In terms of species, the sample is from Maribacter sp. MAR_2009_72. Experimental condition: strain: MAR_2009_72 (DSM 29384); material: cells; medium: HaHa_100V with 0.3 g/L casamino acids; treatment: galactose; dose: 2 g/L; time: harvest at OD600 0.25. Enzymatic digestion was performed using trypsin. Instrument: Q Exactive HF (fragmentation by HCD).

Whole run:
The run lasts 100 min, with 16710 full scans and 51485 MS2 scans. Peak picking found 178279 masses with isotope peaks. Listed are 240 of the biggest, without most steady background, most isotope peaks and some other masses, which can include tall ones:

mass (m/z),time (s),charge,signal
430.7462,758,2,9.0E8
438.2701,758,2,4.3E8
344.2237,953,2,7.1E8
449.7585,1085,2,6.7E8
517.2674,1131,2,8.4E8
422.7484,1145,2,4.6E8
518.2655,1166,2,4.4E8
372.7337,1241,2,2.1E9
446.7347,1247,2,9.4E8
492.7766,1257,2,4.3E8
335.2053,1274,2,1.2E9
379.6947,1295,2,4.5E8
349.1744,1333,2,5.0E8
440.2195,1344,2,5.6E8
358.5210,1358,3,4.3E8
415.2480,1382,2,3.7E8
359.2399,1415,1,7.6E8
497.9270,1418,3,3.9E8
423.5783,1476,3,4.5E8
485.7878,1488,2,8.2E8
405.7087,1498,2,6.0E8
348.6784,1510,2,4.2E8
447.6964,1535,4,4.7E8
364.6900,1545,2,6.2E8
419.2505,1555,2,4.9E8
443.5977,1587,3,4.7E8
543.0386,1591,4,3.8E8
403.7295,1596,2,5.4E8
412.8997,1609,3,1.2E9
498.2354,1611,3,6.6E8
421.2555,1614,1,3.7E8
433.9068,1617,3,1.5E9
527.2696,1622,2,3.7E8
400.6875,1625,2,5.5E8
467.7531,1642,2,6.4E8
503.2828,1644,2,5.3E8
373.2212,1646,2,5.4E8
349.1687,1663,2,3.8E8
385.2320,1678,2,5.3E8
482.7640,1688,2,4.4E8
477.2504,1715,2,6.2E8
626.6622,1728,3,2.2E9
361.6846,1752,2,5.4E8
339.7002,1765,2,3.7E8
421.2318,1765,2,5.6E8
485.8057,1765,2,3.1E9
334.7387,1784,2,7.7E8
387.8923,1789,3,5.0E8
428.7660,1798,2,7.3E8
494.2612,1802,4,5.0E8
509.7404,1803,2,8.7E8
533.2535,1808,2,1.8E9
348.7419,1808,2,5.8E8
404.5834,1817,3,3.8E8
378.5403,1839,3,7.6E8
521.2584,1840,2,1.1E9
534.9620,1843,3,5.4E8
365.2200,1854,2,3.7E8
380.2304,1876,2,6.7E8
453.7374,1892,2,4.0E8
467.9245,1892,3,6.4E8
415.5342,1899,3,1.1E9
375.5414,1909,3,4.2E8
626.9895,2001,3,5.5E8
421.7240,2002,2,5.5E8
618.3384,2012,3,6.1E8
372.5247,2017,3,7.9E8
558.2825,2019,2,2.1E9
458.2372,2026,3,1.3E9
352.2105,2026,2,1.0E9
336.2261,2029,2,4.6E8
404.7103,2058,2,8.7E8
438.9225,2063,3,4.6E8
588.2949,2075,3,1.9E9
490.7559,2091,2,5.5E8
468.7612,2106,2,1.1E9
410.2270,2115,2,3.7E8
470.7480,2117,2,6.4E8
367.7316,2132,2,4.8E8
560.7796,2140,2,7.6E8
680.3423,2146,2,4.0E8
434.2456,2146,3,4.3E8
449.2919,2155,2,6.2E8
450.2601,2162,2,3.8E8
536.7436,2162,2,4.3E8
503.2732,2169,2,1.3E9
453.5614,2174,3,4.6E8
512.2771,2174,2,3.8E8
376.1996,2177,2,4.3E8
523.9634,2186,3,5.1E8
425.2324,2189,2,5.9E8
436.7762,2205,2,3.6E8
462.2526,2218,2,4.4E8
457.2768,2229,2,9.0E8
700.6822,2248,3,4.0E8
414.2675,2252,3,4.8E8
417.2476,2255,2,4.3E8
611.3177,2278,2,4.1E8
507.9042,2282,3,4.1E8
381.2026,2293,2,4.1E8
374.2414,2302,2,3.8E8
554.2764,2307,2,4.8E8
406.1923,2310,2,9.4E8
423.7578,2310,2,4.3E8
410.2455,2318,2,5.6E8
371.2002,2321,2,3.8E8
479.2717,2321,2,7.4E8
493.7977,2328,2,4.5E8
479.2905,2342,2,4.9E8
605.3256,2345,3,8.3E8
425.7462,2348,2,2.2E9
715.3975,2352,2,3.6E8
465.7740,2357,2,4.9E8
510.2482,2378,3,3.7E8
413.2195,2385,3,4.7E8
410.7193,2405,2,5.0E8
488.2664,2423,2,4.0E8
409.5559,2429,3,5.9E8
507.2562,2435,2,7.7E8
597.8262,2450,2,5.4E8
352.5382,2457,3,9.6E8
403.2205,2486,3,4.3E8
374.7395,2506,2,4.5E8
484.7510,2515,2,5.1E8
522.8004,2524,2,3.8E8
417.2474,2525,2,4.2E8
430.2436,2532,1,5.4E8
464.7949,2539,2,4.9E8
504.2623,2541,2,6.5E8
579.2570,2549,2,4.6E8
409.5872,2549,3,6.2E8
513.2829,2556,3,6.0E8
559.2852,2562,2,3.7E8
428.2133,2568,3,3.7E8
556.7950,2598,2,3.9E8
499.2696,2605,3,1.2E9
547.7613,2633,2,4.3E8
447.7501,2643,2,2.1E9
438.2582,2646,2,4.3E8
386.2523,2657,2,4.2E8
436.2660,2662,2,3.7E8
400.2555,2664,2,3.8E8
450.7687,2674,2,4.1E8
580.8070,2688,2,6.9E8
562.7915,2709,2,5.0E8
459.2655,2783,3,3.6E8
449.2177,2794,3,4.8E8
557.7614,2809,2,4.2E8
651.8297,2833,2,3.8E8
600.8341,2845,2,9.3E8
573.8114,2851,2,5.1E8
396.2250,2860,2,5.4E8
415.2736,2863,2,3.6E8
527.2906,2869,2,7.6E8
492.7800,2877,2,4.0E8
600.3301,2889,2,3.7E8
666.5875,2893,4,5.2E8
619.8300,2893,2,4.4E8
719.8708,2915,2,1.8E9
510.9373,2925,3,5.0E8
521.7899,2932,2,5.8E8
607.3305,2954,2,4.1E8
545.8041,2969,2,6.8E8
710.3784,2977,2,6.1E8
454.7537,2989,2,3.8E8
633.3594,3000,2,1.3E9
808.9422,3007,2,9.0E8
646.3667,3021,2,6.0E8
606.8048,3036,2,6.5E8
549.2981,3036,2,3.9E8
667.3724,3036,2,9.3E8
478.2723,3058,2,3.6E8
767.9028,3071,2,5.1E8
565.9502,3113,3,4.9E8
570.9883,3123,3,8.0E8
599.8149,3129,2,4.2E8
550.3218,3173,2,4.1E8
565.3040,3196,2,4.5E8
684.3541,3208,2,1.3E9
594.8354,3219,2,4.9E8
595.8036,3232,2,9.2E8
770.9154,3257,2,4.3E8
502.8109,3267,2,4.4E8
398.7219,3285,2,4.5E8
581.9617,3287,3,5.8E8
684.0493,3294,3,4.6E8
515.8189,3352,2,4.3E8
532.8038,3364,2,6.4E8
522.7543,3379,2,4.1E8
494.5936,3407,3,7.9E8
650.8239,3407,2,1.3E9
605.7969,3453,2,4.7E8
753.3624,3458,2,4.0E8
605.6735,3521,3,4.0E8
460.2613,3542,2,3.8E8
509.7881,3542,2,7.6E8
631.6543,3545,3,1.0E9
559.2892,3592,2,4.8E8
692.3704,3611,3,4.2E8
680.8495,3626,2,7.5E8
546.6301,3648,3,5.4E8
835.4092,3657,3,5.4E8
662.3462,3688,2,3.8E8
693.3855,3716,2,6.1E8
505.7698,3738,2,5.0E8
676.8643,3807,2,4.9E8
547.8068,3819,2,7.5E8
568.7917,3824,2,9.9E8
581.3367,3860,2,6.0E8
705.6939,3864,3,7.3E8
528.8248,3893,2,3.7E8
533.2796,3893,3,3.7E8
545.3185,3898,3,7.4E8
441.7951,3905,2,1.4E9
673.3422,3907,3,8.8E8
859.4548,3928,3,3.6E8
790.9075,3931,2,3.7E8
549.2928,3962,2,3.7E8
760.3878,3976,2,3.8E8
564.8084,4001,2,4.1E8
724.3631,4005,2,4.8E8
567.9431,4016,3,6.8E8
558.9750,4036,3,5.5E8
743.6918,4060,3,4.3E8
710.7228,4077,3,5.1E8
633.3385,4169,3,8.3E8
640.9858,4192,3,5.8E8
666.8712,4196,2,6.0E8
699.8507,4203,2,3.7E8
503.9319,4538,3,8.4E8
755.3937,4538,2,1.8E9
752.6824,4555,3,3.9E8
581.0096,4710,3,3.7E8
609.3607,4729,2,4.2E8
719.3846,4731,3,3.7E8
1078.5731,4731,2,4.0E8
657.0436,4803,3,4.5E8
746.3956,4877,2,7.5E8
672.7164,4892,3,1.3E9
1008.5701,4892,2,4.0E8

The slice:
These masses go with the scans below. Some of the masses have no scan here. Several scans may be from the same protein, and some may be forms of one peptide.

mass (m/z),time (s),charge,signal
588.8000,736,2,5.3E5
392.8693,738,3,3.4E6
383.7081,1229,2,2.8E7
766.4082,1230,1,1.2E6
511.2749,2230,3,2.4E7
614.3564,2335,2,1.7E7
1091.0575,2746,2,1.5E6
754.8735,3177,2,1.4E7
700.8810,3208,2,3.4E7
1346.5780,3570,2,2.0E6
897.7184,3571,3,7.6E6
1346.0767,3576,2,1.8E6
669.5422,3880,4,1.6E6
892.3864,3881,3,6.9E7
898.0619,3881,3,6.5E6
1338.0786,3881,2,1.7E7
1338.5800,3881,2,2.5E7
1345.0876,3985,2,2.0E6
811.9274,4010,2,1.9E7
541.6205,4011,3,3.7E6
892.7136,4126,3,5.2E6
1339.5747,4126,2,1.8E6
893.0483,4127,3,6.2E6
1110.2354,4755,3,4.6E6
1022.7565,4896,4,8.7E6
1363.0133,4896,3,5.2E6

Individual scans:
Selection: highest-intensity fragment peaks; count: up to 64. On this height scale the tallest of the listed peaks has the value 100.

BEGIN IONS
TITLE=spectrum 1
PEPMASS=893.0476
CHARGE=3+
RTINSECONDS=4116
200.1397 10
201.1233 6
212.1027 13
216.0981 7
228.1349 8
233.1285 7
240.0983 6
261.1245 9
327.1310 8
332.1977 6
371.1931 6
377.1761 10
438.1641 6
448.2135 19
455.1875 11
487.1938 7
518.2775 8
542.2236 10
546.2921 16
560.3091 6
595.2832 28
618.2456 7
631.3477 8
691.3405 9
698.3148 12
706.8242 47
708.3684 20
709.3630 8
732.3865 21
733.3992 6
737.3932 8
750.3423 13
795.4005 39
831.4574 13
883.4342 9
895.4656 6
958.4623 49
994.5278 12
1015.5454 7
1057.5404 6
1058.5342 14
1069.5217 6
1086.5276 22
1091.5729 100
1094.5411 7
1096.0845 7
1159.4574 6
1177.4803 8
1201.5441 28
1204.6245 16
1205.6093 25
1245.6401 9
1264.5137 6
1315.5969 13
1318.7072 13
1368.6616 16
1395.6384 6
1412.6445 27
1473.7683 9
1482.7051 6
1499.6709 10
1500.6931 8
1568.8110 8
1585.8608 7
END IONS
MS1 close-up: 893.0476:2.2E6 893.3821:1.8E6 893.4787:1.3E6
Top candidate: GGWGEMGSDSNVSPNN[+0.9840]QYSLFASDR as its M+1 isotope [strong, 85%]
Explained peaks: 958.4623 [y8]; 706.8242 [y12++]; 795.4005 [y7]; 1201.5441 [y10]; 595.2832 [y5]; 1412.6445 [y12]; 1086.5276 [y9]; 708.3684 [y6]; 448.2135 [y4]; 212.1027 [internal-PN]; 750.3423 [y13++]; 1315.5969 [y11]; 698.3148 [y12-NH3++]; 455.1875 [internal-PNN[+0.9840]Q]; 377.1761 [y3]; 1499.6709 [y13]; 691.3405 [y6-NH3]; 1177.4803 [b12]; 327.1310 [internal-PNN[+0.9840]]; 618.2456 [b6]; 216.0981 [y4-NH3++]; 487.1938 [b5]; 332.1977 [internal-LFA]; 1159.4574 [b12-H2O]; 1264.5137 [b13]; 1395.6384 [y12-NH3]; 201.1233 [internal-SL]

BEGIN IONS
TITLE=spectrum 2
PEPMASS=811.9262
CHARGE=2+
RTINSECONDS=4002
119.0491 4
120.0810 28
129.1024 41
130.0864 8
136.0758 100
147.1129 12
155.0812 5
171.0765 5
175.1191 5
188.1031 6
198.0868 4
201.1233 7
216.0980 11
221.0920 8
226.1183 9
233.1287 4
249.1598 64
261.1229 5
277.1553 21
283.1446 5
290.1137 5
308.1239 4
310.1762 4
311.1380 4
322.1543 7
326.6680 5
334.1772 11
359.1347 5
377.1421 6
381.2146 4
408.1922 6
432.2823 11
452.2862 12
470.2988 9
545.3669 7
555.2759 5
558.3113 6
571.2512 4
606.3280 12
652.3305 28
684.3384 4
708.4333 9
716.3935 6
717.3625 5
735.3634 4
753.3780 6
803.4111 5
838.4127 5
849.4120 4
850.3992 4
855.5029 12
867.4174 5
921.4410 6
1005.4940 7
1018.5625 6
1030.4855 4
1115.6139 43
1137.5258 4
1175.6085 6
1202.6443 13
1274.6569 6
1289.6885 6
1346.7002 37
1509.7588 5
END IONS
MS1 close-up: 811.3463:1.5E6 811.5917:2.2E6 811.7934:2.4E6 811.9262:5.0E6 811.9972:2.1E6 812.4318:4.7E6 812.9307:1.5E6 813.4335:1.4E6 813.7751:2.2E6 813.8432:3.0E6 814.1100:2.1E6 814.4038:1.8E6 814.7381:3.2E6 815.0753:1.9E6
Top candidate: IYGSSPYFYLTALK [very strong, 99%]
Explained peaks: 136.0758 [imm Y]; 249.1598 [a2]; 1115.6139 [y9]; 129.1024 [y1-H2O]; 1346.7002 [y12]; 120.0810 [imm F]; 277.1553 [b2]; 1202.6443 [y10]; 147.1129 [y1]; 855.5029 [y7]; 432.2823 [y4]; 334.1772 [b3]; 708.4333 [y6]; 130.0864 [y1-NH3]; 221.0920 [internal-YG]; 545.3669 [y5]; 558.3113 [y9++]; 1289.6885 [y11]; 408.1922 [internal-PYF]; 1018.5625 [y8]; 283.1446 [internal-YF-CO]; 290.1137 [internal-YGS-H2O]; 1509.7588 [y13]; 261.1229 [internal-PY]; 803.4111 [precursor-NH3++]; 233.1287 [internal-PY-CO]; 684.3384 [internal-PYFYL]; 308.1239 [internal-YGS]; 311.1380 [internal-YF]

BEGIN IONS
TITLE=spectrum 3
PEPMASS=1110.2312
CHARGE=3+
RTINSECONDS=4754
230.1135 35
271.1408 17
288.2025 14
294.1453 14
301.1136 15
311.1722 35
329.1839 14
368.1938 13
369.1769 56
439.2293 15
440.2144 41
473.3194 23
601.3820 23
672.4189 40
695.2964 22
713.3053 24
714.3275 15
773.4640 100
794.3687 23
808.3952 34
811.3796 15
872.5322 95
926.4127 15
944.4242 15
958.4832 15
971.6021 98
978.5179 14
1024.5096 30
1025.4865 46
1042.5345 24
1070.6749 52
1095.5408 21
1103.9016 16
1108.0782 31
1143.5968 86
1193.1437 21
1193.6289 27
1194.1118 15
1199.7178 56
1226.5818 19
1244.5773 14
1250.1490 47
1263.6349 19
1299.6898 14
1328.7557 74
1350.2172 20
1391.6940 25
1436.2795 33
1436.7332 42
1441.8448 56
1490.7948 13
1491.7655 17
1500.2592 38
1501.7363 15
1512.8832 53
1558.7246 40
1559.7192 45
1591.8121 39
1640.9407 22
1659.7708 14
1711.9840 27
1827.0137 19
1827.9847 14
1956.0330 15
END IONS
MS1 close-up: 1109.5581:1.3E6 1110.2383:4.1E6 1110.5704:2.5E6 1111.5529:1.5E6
Top candidate: no peptide assigned

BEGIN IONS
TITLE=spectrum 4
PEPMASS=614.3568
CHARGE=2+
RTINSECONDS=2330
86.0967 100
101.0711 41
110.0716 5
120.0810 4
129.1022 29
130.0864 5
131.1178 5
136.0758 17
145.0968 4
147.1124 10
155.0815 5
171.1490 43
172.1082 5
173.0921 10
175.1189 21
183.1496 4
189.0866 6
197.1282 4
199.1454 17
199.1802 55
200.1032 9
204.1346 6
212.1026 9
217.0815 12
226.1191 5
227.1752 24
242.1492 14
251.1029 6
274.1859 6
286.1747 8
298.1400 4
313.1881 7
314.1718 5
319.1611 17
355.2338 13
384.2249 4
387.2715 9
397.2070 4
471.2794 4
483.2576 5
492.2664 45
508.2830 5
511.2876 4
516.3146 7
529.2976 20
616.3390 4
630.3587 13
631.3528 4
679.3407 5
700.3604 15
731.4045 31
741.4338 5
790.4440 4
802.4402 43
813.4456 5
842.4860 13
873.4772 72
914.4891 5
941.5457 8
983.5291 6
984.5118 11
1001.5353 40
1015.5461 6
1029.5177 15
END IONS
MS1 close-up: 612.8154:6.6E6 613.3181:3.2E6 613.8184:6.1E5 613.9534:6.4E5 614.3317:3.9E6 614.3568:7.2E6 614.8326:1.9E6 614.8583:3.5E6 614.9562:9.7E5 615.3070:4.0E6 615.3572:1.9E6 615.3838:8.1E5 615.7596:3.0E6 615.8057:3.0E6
Top candidate: ILQAATNELVR [very strong, 99%]
Explained peaks: 86.0967 [imm L/I]; 873.4772 [y8]; 199.1802 [a2]; 492.2664 [y9-H2O++]; 802.4402 [y7]; 101.0711 [imm Q]; 1001.5353 [y9]; 731.4045 [y6]; 227.1752 [b2]; 175.1189 [y1]; 242.1492 [internal-LQ]; 630.3587 [y5]; 355.2338 [b3]; 984.5118 [y9-NH3]; 173.0921 [internal-AT]; 200.1032 [internal-QA]; 387.2715 [y3]; 516.3146 [y4]; 313.1881 [internal-LQA]; 274.1859 [y2]; 983.5291 [y9-H2O]; 155.0815 [internal-AT-H2O]; 172.1082 [internal-QA-CO]; 145.0968 [internal-AT-CO]; 384.2249 [internal-LQAA]

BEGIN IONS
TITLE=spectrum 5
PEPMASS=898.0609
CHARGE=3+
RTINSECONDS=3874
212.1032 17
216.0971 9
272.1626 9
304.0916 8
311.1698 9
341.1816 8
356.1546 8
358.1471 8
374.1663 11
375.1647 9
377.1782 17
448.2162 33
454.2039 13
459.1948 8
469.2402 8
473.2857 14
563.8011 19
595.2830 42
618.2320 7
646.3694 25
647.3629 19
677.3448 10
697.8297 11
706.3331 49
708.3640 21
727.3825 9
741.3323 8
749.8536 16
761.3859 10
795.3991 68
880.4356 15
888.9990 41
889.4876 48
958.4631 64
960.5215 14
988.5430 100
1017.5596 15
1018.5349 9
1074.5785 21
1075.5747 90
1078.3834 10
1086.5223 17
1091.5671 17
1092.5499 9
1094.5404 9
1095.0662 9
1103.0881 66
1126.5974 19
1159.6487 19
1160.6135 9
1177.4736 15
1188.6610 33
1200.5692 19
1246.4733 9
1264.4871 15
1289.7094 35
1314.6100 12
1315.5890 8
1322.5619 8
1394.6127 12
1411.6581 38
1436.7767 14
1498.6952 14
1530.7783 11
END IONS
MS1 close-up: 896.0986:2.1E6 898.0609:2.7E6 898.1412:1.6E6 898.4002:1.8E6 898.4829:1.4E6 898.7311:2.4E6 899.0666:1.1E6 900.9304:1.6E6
Top candidate: GGWGEM[+15.9949]GSDSNVSPNNQYSLFASDR as its M+1 isotope [strong, 85%]
Explained peaks: 795.3991 [y7]; 958.4631 [y8]; 706.3331 [y12++]; 595.2830 [y5]; 1411.6581 [y12]; 448.2162 [y4]; 708.3640 [y6]; 1200.5692 [y10]; 377.1782 [y3]; 1086.5223 [y9]; 749.8536 [y13++]; 1498.6952 [y13]; 454.2039 [internal-PNNQ]; 1314.6100 [y11]; 216.0971 [y4-NH3++]; 358.1471 [b4]; 741.3323 [y13-NH3++]

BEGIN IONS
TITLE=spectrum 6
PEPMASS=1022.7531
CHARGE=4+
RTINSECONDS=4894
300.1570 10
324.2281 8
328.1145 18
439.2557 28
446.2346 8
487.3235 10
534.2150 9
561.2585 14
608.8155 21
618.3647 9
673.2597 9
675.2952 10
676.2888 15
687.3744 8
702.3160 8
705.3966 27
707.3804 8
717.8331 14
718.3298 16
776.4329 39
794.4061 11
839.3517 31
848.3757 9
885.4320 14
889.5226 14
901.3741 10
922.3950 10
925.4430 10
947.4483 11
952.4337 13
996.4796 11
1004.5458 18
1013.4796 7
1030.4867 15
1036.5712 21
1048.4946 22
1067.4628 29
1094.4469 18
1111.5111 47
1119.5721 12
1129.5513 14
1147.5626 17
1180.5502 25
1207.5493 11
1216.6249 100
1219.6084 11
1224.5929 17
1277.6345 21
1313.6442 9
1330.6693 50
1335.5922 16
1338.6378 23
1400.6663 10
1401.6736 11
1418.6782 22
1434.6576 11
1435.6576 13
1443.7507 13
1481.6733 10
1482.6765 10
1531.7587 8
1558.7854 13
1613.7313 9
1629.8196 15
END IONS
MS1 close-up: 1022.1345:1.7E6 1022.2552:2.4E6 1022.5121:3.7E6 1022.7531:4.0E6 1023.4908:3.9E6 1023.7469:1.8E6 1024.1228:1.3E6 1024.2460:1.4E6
Top candidate: SISASNDPLYVVDGIPLIDGPNSMADINPDDIASMQVLK as its M+3 isotope [weak, 60%]; or SISASNDPLYVVDGIPLIDGPN[+0.9840]SMADINPDDIASMQVLK as its M+2 isotope [very weak, 30%]
Explained peaks, taking the likeliest candidate: 1216.6249 [y11]; 1330.6693 [y12]; 776.4329 [y7]; 439.2557 [internal-PLID]; 705.3966 [y6]; 1418.6782 [b14]; 1048.4946 [b10]; 608.8155 [y11++]; 1277.6345 [y24++]; 1004.5458 [y9]; 328.1145 [internal-PDD]; 1147.5626 [b11]; 1629.8196 [y15]; 1030.4867 [b10-H2O]; 885.4320 [b9]; 889.5226 [y8]; 1129.5513 [b11-H2O]; 1443.7507 [y13]; 1558.7854 [y14]; 1119.5721 [y10]; 1401.6736 [b14-H2O isotope]; 675.2952 [b7]; 1400.6663 [b14-H2O]; 487.3235 [y4]; 300.1570 [internal-ADI]; 618.3647 [y5]; 1313.6442 [y12-NH3]; 324.2281 [internal-IPL]; 687.3744 [internal-PLYVVD]; 1531.7587 [b15]

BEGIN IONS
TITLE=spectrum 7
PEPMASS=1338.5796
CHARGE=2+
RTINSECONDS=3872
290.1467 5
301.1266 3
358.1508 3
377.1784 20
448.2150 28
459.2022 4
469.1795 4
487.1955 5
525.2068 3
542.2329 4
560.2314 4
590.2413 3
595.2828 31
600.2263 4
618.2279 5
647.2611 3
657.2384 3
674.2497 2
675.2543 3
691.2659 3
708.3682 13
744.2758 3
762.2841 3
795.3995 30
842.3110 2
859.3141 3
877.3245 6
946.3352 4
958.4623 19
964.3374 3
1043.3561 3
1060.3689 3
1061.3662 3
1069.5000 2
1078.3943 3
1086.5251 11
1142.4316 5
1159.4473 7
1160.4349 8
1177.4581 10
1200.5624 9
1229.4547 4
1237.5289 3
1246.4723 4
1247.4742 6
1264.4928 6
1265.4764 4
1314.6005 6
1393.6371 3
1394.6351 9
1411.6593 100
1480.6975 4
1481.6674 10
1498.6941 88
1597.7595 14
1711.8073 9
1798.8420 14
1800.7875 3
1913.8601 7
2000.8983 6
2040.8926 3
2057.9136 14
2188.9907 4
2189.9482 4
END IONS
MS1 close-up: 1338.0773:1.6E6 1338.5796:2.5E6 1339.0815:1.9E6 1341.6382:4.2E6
Top candidate: GGWGEMGSDSNVSPNNQYSLFASDR as its M+1 isotope [very strong, 99%]
Explained peaks: 1411.6593 [y12]; 1498.6941 [y13]; 595.2828 [y5]; 795.3995 [y7]; 448.2150 [y4]; 377.1784 [y3]; 958.4623 [y8]; 1597.7595 [y14]; 1798.8420 [y16]; 2057.9136 [y19]; 708.3682 [y6]; 1086.5251 [y9]; 1481.6674 [y13-NH3]; 1177.4581 [b12]; 1394.6351 [y12-NH3]; 1200.5624 [y10]; 1711.8073 [y15]; 1160.4349 [b12-NH3]; 1913.8601 [y17]; 1159.4473 [b12-H2O]; 2000.8983 [y18]; 1264.4928 [b13]; 1314.6005 [y11]; 877.3245 [b9]; 1247.4742 [b13-NH3]; 290.1467 [y2]; 487.1955 [b5]; 618.2279 [b6]; 1246.4723 [b13-H2O]; 1480.6975 [y13-H2O]; 946.3352 [b10-H2O]; 459.2022 [a5]; 469.1795 [b5-H2O]; 600.2263 [b6-H2O]; 744.2758 [b8-H2O]; 859.3141 [b9-H2O]; 1061.3662 [b11-NH3]; 590.2413 [a6]; 2040.8926 [y19-NH3]; 657.2384 [b7-H2O]; 358.1508 [b4]; 964.3374 [b10]; 301.1266 [b3]; 1060.3689 [b11-H2O]; 1078.3943 [b11]; 675.2543 [b7]; 1393.6371 [y12-H2O]; 647.2611 [a7]; 762.2841 [b8]; 1069.5000 [y9-NH3]

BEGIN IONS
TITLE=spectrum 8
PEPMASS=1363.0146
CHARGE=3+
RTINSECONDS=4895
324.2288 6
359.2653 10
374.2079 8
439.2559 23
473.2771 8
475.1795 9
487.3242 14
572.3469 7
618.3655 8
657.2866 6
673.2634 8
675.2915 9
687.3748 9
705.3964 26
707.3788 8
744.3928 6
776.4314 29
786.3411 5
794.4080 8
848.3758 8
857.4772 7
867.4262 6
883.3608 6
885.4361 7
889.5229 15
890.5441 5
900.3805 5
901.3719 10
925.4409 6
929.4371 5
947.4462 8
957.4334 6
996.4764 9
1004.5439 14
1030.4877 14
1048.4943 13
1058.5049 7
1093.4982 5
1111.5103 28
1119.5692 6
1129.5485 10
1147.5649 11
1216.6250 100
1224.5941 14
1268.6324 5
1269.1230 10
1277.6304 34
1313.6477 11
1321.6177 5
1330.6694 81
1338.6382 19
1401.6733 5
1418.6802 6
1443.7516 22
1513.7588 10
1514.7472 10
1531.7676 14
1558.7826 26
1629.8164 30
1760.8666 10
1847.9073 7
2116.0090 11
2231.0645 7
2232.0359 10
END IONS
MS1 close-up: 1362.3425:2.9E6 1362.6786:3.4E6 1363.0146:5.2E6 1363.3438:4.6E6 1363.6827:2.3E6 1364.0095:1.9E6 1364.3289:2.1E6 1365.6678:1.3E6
Top candidate: SISASNDPLYVVDGIPLIDGPNSMADINPDDIASMQVLK as its M+2 isotope [very strong, 99%]
Explained peaks: 1216.6250 [y11]; 1330.6694 [y12]; 1277.6304 [y24++]; 1629.8164 [y15]; 776.4314 [y7]; 705.3964 [y6]; 1558.7826 [y14]; 439.2559 [internal-PLID]; 1443.7516 [y13]; 889.5229 [y8]; 487.3242 [y4]; 1030.4877 [b10-H2O]; 1531.7676 [b15]; 1004.5439 [y9]; 1048.4943 [b10]; 2116.0090 [y20]; 1147.5649 [b11]; 1313.6477 [y12-NH3]; 1129.5485 [b11-H2O]; 1269.1230 [y24-NH3++]; 1514.7472 [b15-NH3]; 1760.8666 [y16]; 1513.7588 [b15-H2O]; 359.2653 [y3]; 687.3748 [internal-PLYVVD]; 675.2915 [b7]; 618.3655 [y5]; 374.2079 [internal-PLY]; 473.2771 [internal-PLYV]; 885.4361 [b9]; 1058.5049 [y20++]; 572.3469 [internal-PLYVV]; 324.2288 [internal-IPL]; 867.4262 [b9-H2O]; 657.2866 [b7-H2O]; 1119.5692 [y10]; 1418.6802 [b14]; 1268.6324 [y24-H2O++]

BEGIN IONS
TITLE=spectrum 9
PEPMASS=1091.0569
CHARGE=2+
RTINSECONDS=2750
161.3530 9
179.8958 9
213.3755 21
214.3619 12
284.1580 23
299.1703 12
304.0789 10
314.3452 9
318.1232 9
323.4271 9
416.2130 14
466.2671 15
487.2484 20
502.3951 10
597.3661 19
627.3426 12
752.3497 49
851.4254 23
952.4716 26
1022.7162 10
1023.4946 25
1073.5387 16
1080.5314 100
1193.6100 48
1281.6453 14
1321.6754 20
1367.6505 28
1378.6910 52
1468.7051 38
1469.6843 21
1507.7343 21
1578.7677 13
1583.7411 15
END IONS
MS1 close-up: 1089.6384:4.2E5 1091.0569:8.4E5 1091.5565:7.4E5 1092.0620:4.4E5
Top candidate: no confident match

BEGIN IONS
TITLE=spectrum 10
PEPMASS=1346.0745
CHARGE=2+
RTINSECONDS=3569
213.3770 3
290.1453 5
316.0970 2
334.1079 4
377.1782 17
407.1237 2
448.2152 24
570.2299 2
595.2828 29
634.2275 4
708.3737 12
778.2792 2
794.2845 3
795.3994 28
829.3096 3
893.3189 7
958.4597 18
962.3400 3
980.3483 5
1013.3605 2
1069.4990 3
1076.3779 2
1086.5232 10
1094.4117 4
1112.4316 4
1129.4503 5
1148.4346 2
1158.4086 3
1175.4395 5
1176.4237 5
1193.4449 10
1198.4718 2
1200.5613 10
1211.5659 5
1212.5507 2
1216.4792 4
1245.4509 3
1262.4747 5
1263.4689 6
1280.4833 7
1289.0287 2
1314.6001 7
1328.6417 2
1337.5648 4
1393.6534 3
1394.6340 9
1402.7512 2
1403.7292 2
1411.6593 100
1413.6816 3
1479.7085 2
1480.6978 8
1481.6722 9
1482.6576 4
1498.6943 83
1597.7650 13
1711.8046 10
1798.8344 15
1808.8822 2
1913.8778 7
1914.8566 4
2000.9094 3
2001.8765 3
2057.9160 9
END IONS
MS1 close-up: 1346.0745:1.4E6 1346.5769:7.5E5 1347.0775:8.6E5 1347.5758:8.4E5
Top candidate: GGWGEM[+15.9949]GSDSNVSPNNQYSLFASDR [very strong, 99%]
Explained peaks: 1411.6593 [y12]; 1498.6943 [y13]; 595.2828 [y5]; 795.3994 [y7]; 448.2152 [y4]; 958.4597 [y8]; 377.1782 [y3]; 1798.8344 [y16]; 1597.7650 [y14]; 708.3737 [y6]; 1200.5613 [y10]; 1193.4449 [b12]; 1086.5232 [y9]; 1711.8046 [y15]; 1481.6722 [y13-NH3]; 2057.9160 [y19]; 1394.6340 [y12-NH3]; 1480.6978 [y13-H2O]; 1913.8778 [y17]; 1280.4833 [b13]; 893.3189 [b9]; 1314.6001 [y11]; 1263.4689 [b13-NH3]; 1176.4237 [b12-NH3]; 1175.4395 [b12-H2O]; 980.3483 [b10]; 1262.4747 [b13-H2O]; 1129.4503 [b12-CH4SO]; 290.1453 [y2]; 634.2275 [b6]; 334.1079 [internal-GEM[+15.9949]]; 1337.5648 [precursor-NH3++]; 1216.4792 [b13-CH4SO]; 1069.4990 [y9-NH3]; 2000.9094 [y18]; 1393.6534 [y12-H2O]; 962.3400 [b10-H2O]; 829.3096 [b9-CH4SO]; 570.2299 [b6-CH4SO]; 778.2792 [b8]; 1076.3779 [b11-H2O]; 316.0970 [internal-GEM[+15.9949]-H2O]; 407.1237 [internal-M[+15.9949]GSD]

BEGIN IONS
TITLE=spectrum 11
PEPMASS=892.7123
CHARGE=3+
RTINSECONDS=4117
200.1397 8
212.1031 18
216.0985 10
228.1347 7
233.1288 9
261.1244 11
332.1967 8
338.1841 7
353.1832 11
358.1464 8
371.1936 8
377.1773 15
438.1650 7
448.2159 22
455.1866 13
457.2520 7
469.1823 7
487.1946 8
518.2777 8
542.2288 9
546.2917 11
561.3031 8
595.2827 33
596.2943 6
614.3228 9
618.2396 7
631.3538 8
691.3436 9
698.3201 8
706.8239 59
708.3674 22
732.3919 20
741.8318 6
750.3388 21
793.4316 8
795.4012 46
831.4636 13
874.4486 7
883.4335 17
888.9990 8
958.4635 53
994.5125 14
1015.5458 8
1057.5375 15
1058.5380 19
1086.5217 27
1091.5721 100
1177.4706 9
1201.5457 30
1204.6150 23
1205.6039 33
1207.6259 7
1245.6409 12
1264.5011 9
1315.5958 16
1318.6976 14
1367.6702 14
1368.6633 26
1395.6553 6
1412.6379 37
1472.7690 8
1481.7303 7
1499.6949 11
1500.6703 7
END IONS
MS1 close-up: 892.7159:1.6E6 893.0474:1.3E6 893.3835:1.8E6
Compared with scan 10, this peptide measures about 15.02 Da lighter. Shared peaks include that scan's y3, y4, y5, y6, y7, y8 and y9.
Top candidate: GGWGEMGSDSNVSPNN[+0.9840]QYSLFASDR [strong, 95%]
Explained peaks: 706.8239 [y12++]; 958.4635 [y8]; 795.4012 [y7]; 1412.6379 [y12]; 595.2827 [y5]; 1201.5457 [y10]; 1086.5217 [y9]; 448.2159 [y4]; 708.3674 [y6]; 750.3388 [y13++]; 212.1031 [internal-PN]; 1315.5958 [y11]; 377.1773 [y3]; 455.1866 [internal-PNN[+0.9840]Q]; 1499.6949 [y13]; 216.0985 [y4-NH3++]; 1264.5011 [b13]; 1177.4706 [b12]; 691.3436 [y6-NH3]; 358.1464 [b4]; 487.1946 [b5]; 332.1967 [internal-LFA]; 698.3201 [y12-NH3++]; 618.2396 [b6]; 469.1823 [b5-H2O]; 741.8318 [y13-NH3++]

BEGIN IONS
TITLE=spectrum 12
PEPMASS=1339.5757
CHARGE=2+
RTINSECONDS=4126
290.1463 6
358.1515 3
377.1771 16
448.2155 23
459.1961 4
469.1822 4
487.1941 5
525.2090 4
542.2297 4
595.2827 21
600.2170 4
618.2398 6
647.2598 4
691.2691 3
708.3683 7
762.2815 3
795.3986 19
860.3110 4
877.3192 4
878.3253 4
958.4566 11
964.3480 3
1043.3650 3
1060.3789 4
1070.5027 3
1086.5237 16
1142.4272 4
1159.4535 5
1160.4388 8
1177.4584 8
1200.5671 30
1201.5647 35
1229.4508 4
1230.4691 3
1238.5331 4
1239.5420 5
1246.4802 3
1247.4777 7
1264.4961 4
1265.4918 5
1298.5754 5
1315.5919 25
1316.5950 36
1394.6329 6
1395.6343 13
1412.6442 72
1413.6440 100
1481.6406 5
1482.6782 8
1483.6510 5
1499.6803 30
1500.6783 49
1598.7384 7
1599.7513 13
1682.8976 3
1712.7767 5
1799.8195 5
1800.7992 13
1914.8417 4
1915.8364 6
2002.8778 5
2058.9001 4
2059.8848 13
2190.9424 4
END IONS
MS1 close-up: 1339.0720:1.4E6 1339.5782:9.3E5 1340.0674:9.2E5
Top candidate: GGWGEMGSDSNVSPN[+0.9840]NQYSLFASDR as its M+2 isotope [moderate, 65%]; or GGWGEMGSDSNVSPNN[+0.9840]QYSLFASDR as its M+2 isotope [very weak, 25%]
Explained peaks, taking the likeliest candidate: 1413.6440 [y12 isotope]; 1412.6442 [y12]; 1500.6783 [y13 isotope]; 1316.5950 [y11 isotope]; 1201.5647 [y10 isotope]; 1499.6803 [y13]; 1200.5671 [y10]; 1315.5919 [y11]; 448.2155 [y4]; 595.2827 [y5]; 795.3986 [y7]; 1086.5237 [y9]; 377.1771 [y3]; 1395.6343 [y12-H2O isotope]; 1599.7513 [y14 isotope]; 958.4566 [y8]; 1160.4388 [b12-NH3]; 1177.4584 [b12]; 708.3683 [y6]; 1598.7384 [y14]; 1247.4777 [b13-NH3]; 1915.8364 [y17 isotope]; 618.2398 [b6]; 1394.6329 [y12-H2O]; 290.1463 [y2]; 1159.4535 [b12-H2O]; 487.1941 [b5]; 1265.4918 [b13 isotope]; 1712.7767 [y15]; 1298.5754 [y11-NH3]; 1799.8195 [y16]; 1914.8417 [y17]; 2058.9001 [y19]; 878.3253 [b9 isotope]; 469.1822 [b5-H2O]; 1264.4961 [b13]; 877.3192 [b9]; 459.1961 [a5]; 600.2170 [b6-H2O]; 1060.3789 [b11-H2O]; 358.1515 [b4]; 964.3480 [b10]; 1246.4802 [b13-H2O]; 762.2815 [b8]

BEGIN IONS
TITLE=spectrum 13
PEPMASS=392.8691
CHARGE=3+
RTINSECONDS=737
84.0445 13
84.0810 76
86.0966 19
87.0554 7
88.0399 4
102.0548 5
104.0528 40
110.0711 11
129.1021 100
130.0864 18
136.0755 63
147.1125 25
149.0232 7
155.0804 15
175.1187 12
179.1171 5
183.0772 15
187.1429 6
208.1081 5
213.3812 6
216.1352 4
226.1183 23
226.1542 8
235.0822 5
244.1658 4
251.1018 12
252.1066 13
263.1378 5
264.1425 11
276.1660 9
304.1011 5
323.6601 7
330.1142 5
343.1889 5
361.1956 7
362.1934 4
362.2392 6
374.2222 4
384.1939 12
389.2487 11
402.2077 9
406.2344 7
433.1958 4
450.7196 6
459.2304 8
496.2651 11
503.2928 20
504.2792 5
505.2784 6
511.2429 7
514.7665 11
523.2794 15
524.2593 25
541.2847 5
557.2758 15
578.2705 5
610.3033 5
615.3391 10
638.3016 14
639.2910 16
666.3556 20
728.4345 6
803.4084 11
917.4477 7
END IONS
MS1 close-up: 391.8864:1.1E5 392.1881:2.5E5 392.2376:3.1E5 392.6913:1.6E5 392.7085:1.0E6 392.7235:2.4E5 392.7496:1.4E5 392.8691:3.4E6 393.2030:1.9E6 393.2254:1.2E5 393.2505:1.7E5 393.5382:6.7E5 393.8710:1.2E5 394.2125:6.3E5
Top candidate: MKNHYNITR [very strong, 99%]
Explained peaks: 84.0810 [imm K-NH3]; 136.0755 [imm Y]; 104.0528 [imm M]; 503.2928 [y4]; 666.3556 [y5]; 86.0966 [imm L/I]; 523.2794 [y8++]; 175.1187 [y1]; 514.7665 [y8-NH3++]; 110.0711 [imm H]; 389.2487 [y3]; 803.4084 [y6]; 276.1660 [y2]; 402.2077 [y6++]; 459.2304 [y7++]; 511.2429 [b4]; 87.0554 [imm N]; 917.4477 [y7]; 450.7196 [y7-NH3++]

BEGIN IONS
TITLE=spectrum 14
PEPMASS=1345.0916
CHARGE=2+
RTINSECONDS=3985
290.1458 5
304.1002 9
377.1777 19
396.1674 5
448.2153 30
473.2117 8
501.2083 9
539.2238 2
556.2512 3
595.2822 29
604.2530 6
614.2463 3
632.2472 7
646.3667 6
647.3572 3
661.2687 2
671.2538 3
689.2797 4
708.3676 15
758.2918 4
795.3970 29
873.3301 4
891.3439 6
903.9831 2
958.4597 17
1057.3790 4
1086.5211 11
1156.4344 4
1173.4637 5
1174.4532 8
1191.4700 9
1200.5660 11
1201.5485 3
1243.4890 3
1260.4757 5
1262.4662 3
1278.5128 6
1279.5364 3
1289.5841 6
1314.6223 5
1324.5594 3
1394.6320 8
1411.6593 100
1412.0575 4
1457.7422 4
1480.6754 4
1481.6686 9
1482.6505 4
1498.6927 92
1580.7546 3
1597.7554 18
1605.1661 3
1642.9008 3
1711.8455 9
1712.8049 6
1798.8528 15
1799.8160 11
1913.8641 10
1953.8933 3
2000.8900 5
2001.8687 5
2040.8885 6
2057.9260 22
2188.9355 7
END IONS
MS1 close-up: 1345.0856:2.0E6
Compared with scan 10, the neutral mass is about 1.97 Da lighter. Shared peaks include that scan's y11, y12, y13, y14, y16, y17, y18 and y19. Moved by the same mass: that scan's b6 to 632.2472, b9 to 891.3439, b12 to 1191.4700, b13 to 1278.5128.
Top candidate: GGWGE[+14.0157]MGSDSNVSPNNQYSLFASDR [strong, 85%]
Explained peaks: 1411.6593 [y12]; 1498.6927 [y13]; 448.2153 [y4]; 795.3970 [y7]; 595.2822 [y5]; 2057.9260 [y19]; 377.1777 [y3]; 1597.7554 [y14]; 958.4597 [y8]; 1798.8528 [y16]; 708.3676 [y6]; 1086.5211 [y9]; 1200.5660 [y10]; 1913.8641 [y17]; 1481.6686 [y13-NH3]; 501.2083 [b5]; 1191.4700 [b12]; 1394.6320 [y12-NH3]; 1174.4532 [b12-NH3]; 473.2117 [a5]; 2188.9355 [y20]; 632.2472 [b6]; 2040.8885 [y19-NH3]; 891.3439 [b9]; 604.2530 [a6]; 1278.5128 [b13]; 2000.8900 [y18]; 1314.6223 [y11]; 1173.4637 [b12-H2O]; 1260.4757 [b13-H2O]; 290.1458 [y2]; 873.3301 [b9-H2O]; 1480.6754 [y13-H2O]; 758.2918 [b8-H2O]; 689.2797 [b7]; 614.2463 [b6-H2O]; 1580.7546 [y14-NH3]; 1279.5364 [y23-NH3++]; 671.2538 [b7-H2O]

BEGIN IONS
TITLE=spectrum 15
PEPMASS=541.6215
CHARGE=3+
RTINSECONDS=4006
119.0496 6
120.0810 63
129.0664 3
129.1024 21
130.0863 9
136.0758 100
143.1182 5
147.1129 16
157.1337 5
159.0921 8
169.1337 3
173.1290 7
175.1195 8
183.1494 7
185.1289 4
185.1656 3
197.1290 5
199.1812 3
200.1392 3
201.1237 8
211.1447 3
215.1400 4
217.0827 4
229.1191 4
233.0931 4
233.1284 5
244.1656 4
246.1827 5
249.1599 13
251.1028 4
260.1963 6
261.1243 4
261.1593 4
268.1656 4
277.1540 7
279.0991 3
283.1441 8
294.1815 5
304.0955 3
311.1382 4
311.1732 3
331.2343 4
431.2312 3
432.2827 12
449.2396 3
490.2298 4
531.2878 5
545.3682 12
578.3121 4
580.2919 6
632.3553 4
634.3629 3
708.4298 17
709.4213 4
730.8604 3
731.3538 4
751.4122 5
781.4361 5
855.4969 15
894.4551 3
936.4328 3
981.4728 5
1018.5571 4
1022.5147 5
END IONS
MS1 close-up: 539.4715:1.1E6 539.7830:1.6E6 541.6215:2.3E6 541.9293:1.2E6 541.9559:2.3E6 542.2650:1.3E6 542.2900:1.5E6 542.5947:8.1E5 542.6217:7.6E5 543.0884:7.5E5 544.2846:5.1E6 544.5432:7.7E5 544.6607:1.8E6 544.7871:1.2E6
Same neutral mass as scan 2, at another charge and at about the same time. Recurring here: that scan's b2, y1, y4, y5, y6, y7 and y8.
Top candidate: IYGSSPYFYLTALK [very strong, 99%]
Explained peaks: 136.0758 [imm Y]; 120.0810 [imm F]; 129.1024 [y1-H2O]; 708.4298 [y6]; 147.1129 [y1]; 855.4969 [y7]; 249.1599 [a2]; 545.3682 [y5]; 432.2827 [y4]; 130.0863 [y1-NH3]; 283.1441 [internal-YF-CO]; 277.1540 [b2]; 260.1963 [y2]; 197.1290 [internal-LT-H2O]; 233.1284 [internal-PY-CO]; 157.1337 [internal-AL-CO]; 261.1243 [internal-PY]; 490.2298 [b5-H2O]; 331.2343 [y3]; 185.1289 [internal-AL]; 311.1382 [internal-YF]; 1018.5571 [y8]; 215.1400 [internal-LT]; 449.2396 [internal-YLTA]

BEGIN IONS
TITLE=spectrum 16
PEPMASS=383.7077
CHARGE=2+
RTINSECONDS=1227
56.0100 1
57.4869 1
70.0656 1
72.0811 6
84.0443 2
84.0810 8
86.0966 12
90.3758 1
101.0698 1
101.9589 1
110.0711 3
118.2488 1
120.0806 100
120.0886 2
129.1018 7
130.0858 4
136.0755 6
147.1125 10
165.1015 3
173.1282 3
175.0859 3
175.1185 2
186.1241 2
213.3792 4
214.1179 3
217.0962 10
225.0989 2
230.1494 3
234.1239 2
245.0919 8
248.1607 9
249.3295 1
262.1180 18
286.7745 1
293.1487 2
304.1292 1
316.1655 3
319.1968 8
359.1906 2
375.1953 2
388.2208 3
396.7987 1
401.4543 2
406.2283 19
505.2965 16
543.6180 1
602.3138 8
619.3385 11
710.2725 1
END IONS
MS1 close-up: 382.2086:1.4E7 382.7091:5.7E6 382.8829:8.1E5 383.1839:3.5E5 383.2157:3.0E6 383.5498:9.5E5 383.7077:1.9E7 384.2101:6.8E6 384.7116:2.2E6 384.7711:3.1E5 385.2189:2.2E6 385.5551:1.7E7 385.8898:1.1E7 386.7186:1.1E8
Top candidate: FNVSATK [very strong, 99%]
Explained peaks: 120.0806 [imm F]; 406.2283 [y4]; 262.1180 [b2]; 505.2965 [y5]; 619.3385 [y6]; 147.1125 [y1]; 248.1607 [y2]; 319.1968 [y3]; 84.0810 [imm K-NH3]; 245.0919 [b2-NH3]; 602.3138 [y6-NH3]; 129.1018 [y1-H2O]; 72.0811 [imm V]; 130.0858 [y1-NH3]; 388.2208 [y4-H2O]; 230.1494 [y2-H2O]; 214.1179 [internal-NV]; 186.1241 [internal-NV-CO]; 234.1239 [a2]; 375.1953 [precursor-NH3++]; 359.1906 [internal-VSAT]

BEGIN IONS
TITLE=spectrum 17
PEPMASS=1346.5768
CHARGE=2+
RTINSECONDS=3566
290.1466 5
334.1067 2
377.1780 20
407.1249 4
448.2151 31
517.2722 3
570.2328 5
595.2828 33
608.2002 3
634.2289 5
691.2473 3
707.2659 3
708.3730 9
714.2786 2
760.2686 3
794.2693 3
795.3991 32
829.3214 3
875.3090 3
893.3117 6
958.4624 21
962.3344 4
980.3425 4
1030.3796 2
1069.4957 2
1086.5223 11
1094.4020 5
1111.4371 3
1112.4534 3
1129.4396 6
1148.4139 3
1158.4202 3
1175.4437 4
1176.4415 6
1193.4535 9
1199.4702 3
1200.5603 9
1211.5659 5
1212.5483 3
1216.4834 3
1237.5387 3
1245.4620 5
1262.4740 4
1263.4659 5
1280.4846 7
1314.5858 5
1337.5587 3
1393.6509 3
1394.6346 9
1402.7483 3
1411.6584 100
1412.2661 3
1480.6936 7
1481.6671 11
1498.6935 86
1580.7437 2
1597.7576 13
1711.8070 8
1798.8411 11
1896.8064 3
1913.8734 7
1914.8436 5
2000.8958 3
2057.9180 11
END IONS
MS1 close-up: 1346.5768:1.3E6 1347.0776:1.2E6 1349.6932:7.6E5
Top candidate: GGWGEM[+15.9949]GSDSNVSPNNQYSLFASDR as its M+1 isotope [very strong, 99%]
Explained peaks: 1411.6584 [y12]; 1498.6935 [y13]; 595.2828 [y5]; 795.3991 [y7]; 448.2151 [y4]; 958.4624 [y8]; 377.1780 [y3]; 1597.7576 [y14]; 1481.6671 [y13-NH3]; 1798.8411 [y16]; 2057.9180 [y19]; 1086.5223 [y9]; 708.3730 [y6]; 1193.4535 [b12]; 1394.6346 [y12-NH3]; 1200.5603 [y10]; 1711.8070 [y15]; 1280.4846 [b13]; 1913.8734 [y17]; 1480.6936 [y13-H2O]; 893.3117 [b9]; 1176.4415 [b12-H2O isotope]; 570.2328 [b6-CH4SO]; 634.2289 [b6]; 290.1466 [y2]; 1263.4659 [b13-NH3]; 962.3344 [b10-H2O]; 1262.4740 [b13-H2O]; 407.1249 [internal-M[+15.9949]GSD]; 1175.4437 [b12-H2O]; 980.3425 [b10]; 760.2686 [b8-H2O]; 2000.8958 [y18]; 1393.6509 [y12-H2O]; 1337.5587 [precursor-NH3++]; 1216.4834 [b13-CH4SO]; 691.2473 [b7]; 1069.4957 [y9-NH3]; 1030.3796 [b11-CH4SO]; 1580.7437 [y14-NH3]; 334.1067 [internal-GEM[+15.9949]]

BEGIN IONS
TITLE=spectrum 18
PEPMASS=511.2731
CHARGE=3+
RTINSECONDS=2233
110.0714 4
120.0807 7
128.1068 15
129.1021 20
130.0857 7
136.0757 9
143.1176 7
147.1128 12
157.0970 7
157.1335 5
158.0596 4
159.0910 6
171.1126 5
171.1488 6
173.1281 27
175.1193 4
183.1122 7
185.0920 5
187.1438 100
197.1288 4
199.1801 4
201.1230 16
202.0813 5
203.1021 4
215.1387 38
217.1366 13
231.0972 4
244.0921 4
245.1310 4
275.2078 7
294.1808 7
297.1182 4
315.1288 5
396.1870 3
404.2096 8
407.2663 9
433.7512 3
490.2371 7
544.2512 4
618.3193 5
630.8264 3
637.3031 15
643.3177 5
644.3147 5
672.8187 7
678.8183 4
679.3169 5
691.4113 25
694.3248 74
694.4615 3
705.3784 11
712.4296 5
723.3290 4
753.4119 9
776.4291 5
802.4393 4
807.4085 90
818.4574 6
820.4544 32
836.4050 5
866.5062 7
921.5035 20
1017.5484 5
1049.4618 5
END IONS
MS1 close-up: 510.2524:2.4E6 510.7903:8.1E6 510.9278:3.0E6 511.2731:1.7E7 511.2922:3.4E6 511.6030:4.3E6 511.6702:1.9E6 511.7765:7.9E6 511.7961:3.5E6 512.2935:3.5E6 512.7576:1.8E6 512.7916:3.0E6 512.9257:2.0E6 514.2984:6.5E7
Top candidate: TGIDQAQISDLDKK [strong, 90%]
Explained peaks: 129.1021 [y1-H2O]; 147.1128 [y1]; 705.3784 [y6]; 275.2078 [y2]; 130.0857 [y1-NH3]; 818.4574 [y7]; 1017.5484 [y9]; 630.8264 [y11++]
Probably mixed in: VTEGQVLFK/2 at m/z 510.79, with 201.1230 [b2]; 294.1808 [y2]; 407.2663 [y3]; 691.4113 [y6]; 820.4544 [y7]; 921.5035 [y8]

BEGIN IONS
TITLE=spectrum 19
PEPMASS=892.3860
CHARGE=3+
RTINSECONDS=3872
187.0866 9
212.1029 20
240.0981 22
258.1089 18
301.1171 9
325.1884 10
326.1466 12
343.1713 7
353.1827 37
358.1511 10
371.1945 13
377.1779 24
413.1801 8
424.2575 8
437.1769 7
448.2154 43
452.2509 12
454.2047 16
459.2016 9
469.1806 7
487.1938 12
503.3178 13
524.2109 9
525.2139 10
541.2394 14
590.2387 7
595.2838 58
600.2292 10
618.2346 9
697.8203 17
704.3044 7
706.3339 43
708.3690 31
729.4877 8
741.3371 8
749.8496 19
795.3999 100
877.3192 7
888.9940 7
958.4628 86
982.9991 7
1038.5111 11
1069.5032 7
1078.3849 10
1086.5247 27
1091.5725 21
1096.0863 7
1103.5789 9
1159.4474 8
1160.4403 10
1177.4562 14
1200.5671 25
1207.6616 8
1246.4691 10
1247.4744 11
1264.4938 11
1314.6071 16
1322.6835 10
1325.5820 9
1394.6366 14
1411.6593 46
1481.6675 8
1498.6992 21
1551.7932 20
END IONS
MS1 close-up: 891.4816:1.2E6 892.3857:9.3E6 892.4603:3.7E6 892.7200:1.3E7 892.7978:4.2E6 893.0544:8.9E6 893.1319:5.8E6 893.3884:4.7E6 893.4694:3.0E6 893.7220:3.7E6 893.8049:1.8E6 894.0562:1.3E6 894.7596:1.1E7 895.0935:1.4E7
Compared with scan 11, the neutral mass is about 0.98 Da lighter. Recurring here: scan 11's b13, y3, y4, y5, y6, y7, y8 and y9. Shifted by that mass, divided by the ion's charge: scan 11's y10 to 1200.5671, y11 to 1314.6071, y12 to 1411.6593, y12++ to 706.3339, y13 to 1498.6992.
Top candidate: GGWGEMGSDSNVSPNNQYSLFASDR [very strong, 99%]
Explained peaks: 795.3999 [y7]; 958.4628 [y8]; 595.2838 [y5]; 1411.6593 [y12]; 448.2154 [y4]; 706.3339 [y12++]; 708.3690 [y6]; 1086.5247 [y9]; 1200.5671 [y10]; 377.1779 [y3]; 1498.6992 [y13]; 212.1029 [internal-PN]; 749.8496 [y13++]; 697.8203 [y12-NH3++]; 454.2047 [internal-PNNQ]; 1314.6071 [y11]; 1394.6366 [y12-NH3]; 1177.4562 [b12]; 487.1938 [b5]; 326.1466 [internal-PNN]; 1247.4744 [b13-NH3]; 1264.4938 [b13]; 1246.4691 [b13-H2O]; 1160.4403 [b12-NH3]; 600.2292 [b6-H2O]; 1078.3849 [b11]; 358.1511 [b4]; 618.2346 [b6]; 459.2016 [a5]; 1159.4474 [b12-H2O]; 1481.6675 [y13-NH3]; 413.1801 [internal-SPNN]; 741.3371 [y13-NH3++]; 877.3192 [b9]; 1069.5032 [y9-NH3]; 590.2387 [a6]; 469.1806 [b5-H2O]; 704.3044 [internal-PNNQYS]

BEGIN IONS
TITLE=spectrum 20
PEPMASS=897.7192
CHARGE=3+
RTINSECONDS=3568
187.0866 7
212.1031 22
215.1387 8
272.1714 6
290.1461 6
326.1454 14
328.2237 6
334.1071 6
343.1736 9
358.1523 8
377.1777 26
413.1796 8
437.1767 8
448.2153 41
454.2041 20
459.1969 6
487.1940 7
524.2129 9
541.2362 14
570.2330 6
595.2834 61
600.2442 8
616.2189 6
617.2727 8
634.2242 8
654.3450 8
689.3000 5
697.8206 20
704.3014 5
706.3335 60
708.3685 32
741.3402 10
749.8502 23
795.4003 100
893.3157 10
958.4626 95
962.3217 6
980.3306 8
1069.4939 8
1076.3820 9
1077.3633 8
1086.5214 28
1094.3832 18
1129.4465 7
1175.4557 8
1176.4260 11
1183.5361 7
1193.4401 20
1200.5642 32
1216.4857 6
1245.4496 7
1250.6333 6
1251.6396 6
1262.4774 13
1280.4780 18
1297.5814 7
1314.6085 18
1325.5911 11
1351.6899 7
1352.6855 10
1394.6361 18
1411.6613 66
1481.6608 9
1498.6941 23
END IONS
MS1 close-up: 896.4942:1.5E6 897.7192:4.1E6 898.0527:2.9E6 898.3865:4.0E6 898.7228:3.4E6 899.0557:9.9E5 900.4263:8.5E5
The same neutral mass as scan 10, at another charge and at about the same time. Recurring here: that scan's y6, y7, y8, y9, y10, y11, y12 and y13.
Top candidate: GGWGEM[+15.9949]GSDSNVSPNNQYSLFASDR [very strong, 99%]
Explained peaks: 795.4003 [y7]; 958.4626 [y8]; 1411.6613 [y12]; 595.2834 [y5]; 706.3335 [y12++]; 448.2153 [y4]; 708.3685 [y6]; 1200.5642 [y10]; 1086.5214 [y9]; 377.1777 [y3]; 1498.6941 [y13]; 749.8502 [y13++]; 212.1031 [internal-PN]; 697.8206 [y12-NH3++]; 454.2041 [internal-PNNQ]; 1280.4780 [b13]; 1094.3832 [b11]; 1314.6085 [y11]; 1394.6361 [y12-NH3]; 326.1454 [internal-PNN]; 1262.4774 [b13-H2O]; 1176.4260 [b12-NH3]; 893.3157 [b9]; 741.3402 [y13-NH3++]; 1076.3820 [b11-H2O]; 1481.6608 [y13-NH3]; 413.1796 [internal-SPNN]; 1069.4939 [y9-NH3]; 634.2242 [b6]; 358.1523 [b4]; 1077.3633 [b11-NH3]; 487.1940 [b5]; 1297.5814 [y11-NH3]; 1183.5361 [y10-NH3]; 570.2330 [b6-CH4SO]; 290.1461 [y2]; 616.2189 [b6-H2O]; 459.1969 [a5]; 334.1071 [internal-GEM[+15.9949]]; 1216.4857 [b13-CH4SO]; 704.3014 [internal-PNNQYS]

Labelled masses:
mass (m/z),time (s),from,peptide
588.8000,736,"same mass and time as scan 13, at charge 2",MKNHYNITR
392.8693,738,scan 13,MKNHYNITR
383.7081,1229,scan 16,FNVSATK
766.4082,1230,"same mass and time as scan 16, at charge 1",FNVSATK
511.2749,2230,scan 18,TGIDQAQISDLDKK
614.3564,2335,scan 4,ILQAATNELVR
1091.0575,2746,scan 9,unknown
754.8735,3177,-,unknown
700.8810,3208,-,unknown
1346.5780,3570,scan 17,GGWGEM[+15.9949]GSDSNVSPNNQYSLFASDR as its M+1 isotope
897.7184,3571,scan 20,GGWGEM[+15.9949]GSDSNVSPNNQYSLFASDR
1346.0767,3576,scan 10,GGWGEM[+15.9949]GSDSNVSPNNQYSLFASDR
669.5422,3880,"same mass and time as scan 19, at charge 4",GGWGEMGSDSNVSPNNQYSLFASDR
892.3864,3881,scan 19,GGWGEMGSDSNVSPNNQYSLFASDR
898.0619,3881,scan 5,GGWGEM[+15.9949]GSDSNVSPNNQYSLFASDR as its M+1 isotope
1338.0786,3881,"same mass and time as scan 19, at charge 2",GGWGEMGSDSNVSPNNQYSLFASDR
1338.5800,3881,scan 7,GGWGEMGSDSNVSPNNQYSLFASDR as its M+1 isotope
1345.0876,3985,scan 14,GGWGE[+14.0157]MGSDSNVSPNNQYSLFASDR
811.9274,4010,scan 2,IYGSSPYFYLTALK
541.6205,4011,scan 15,IYGSSPYFYLTALK
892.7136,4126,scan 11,GGWGEMGSDSNVSPNN[+0.9840]QYSLFASDR
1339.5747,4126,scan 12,GGWGEMGSDSNVSPN[+0.9840]NQYSLFASDR as its M+2 isotope (uncertain)
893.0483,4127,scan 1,GGWGEMGSDSNVSPNN[+0.9840]QYSLFASDR as its M+1 isotope
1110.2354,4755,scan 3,unknown
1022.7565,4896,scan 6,SISASNDPLYVVDGIPLIDGPNSMADINPDDIASMQVLK as its M+3 isotope (uncertain)
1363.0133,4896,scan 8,SISASNDPLYVVDGIPLIDGPNSMADINPDDIASMQVLK as its M+2 isotope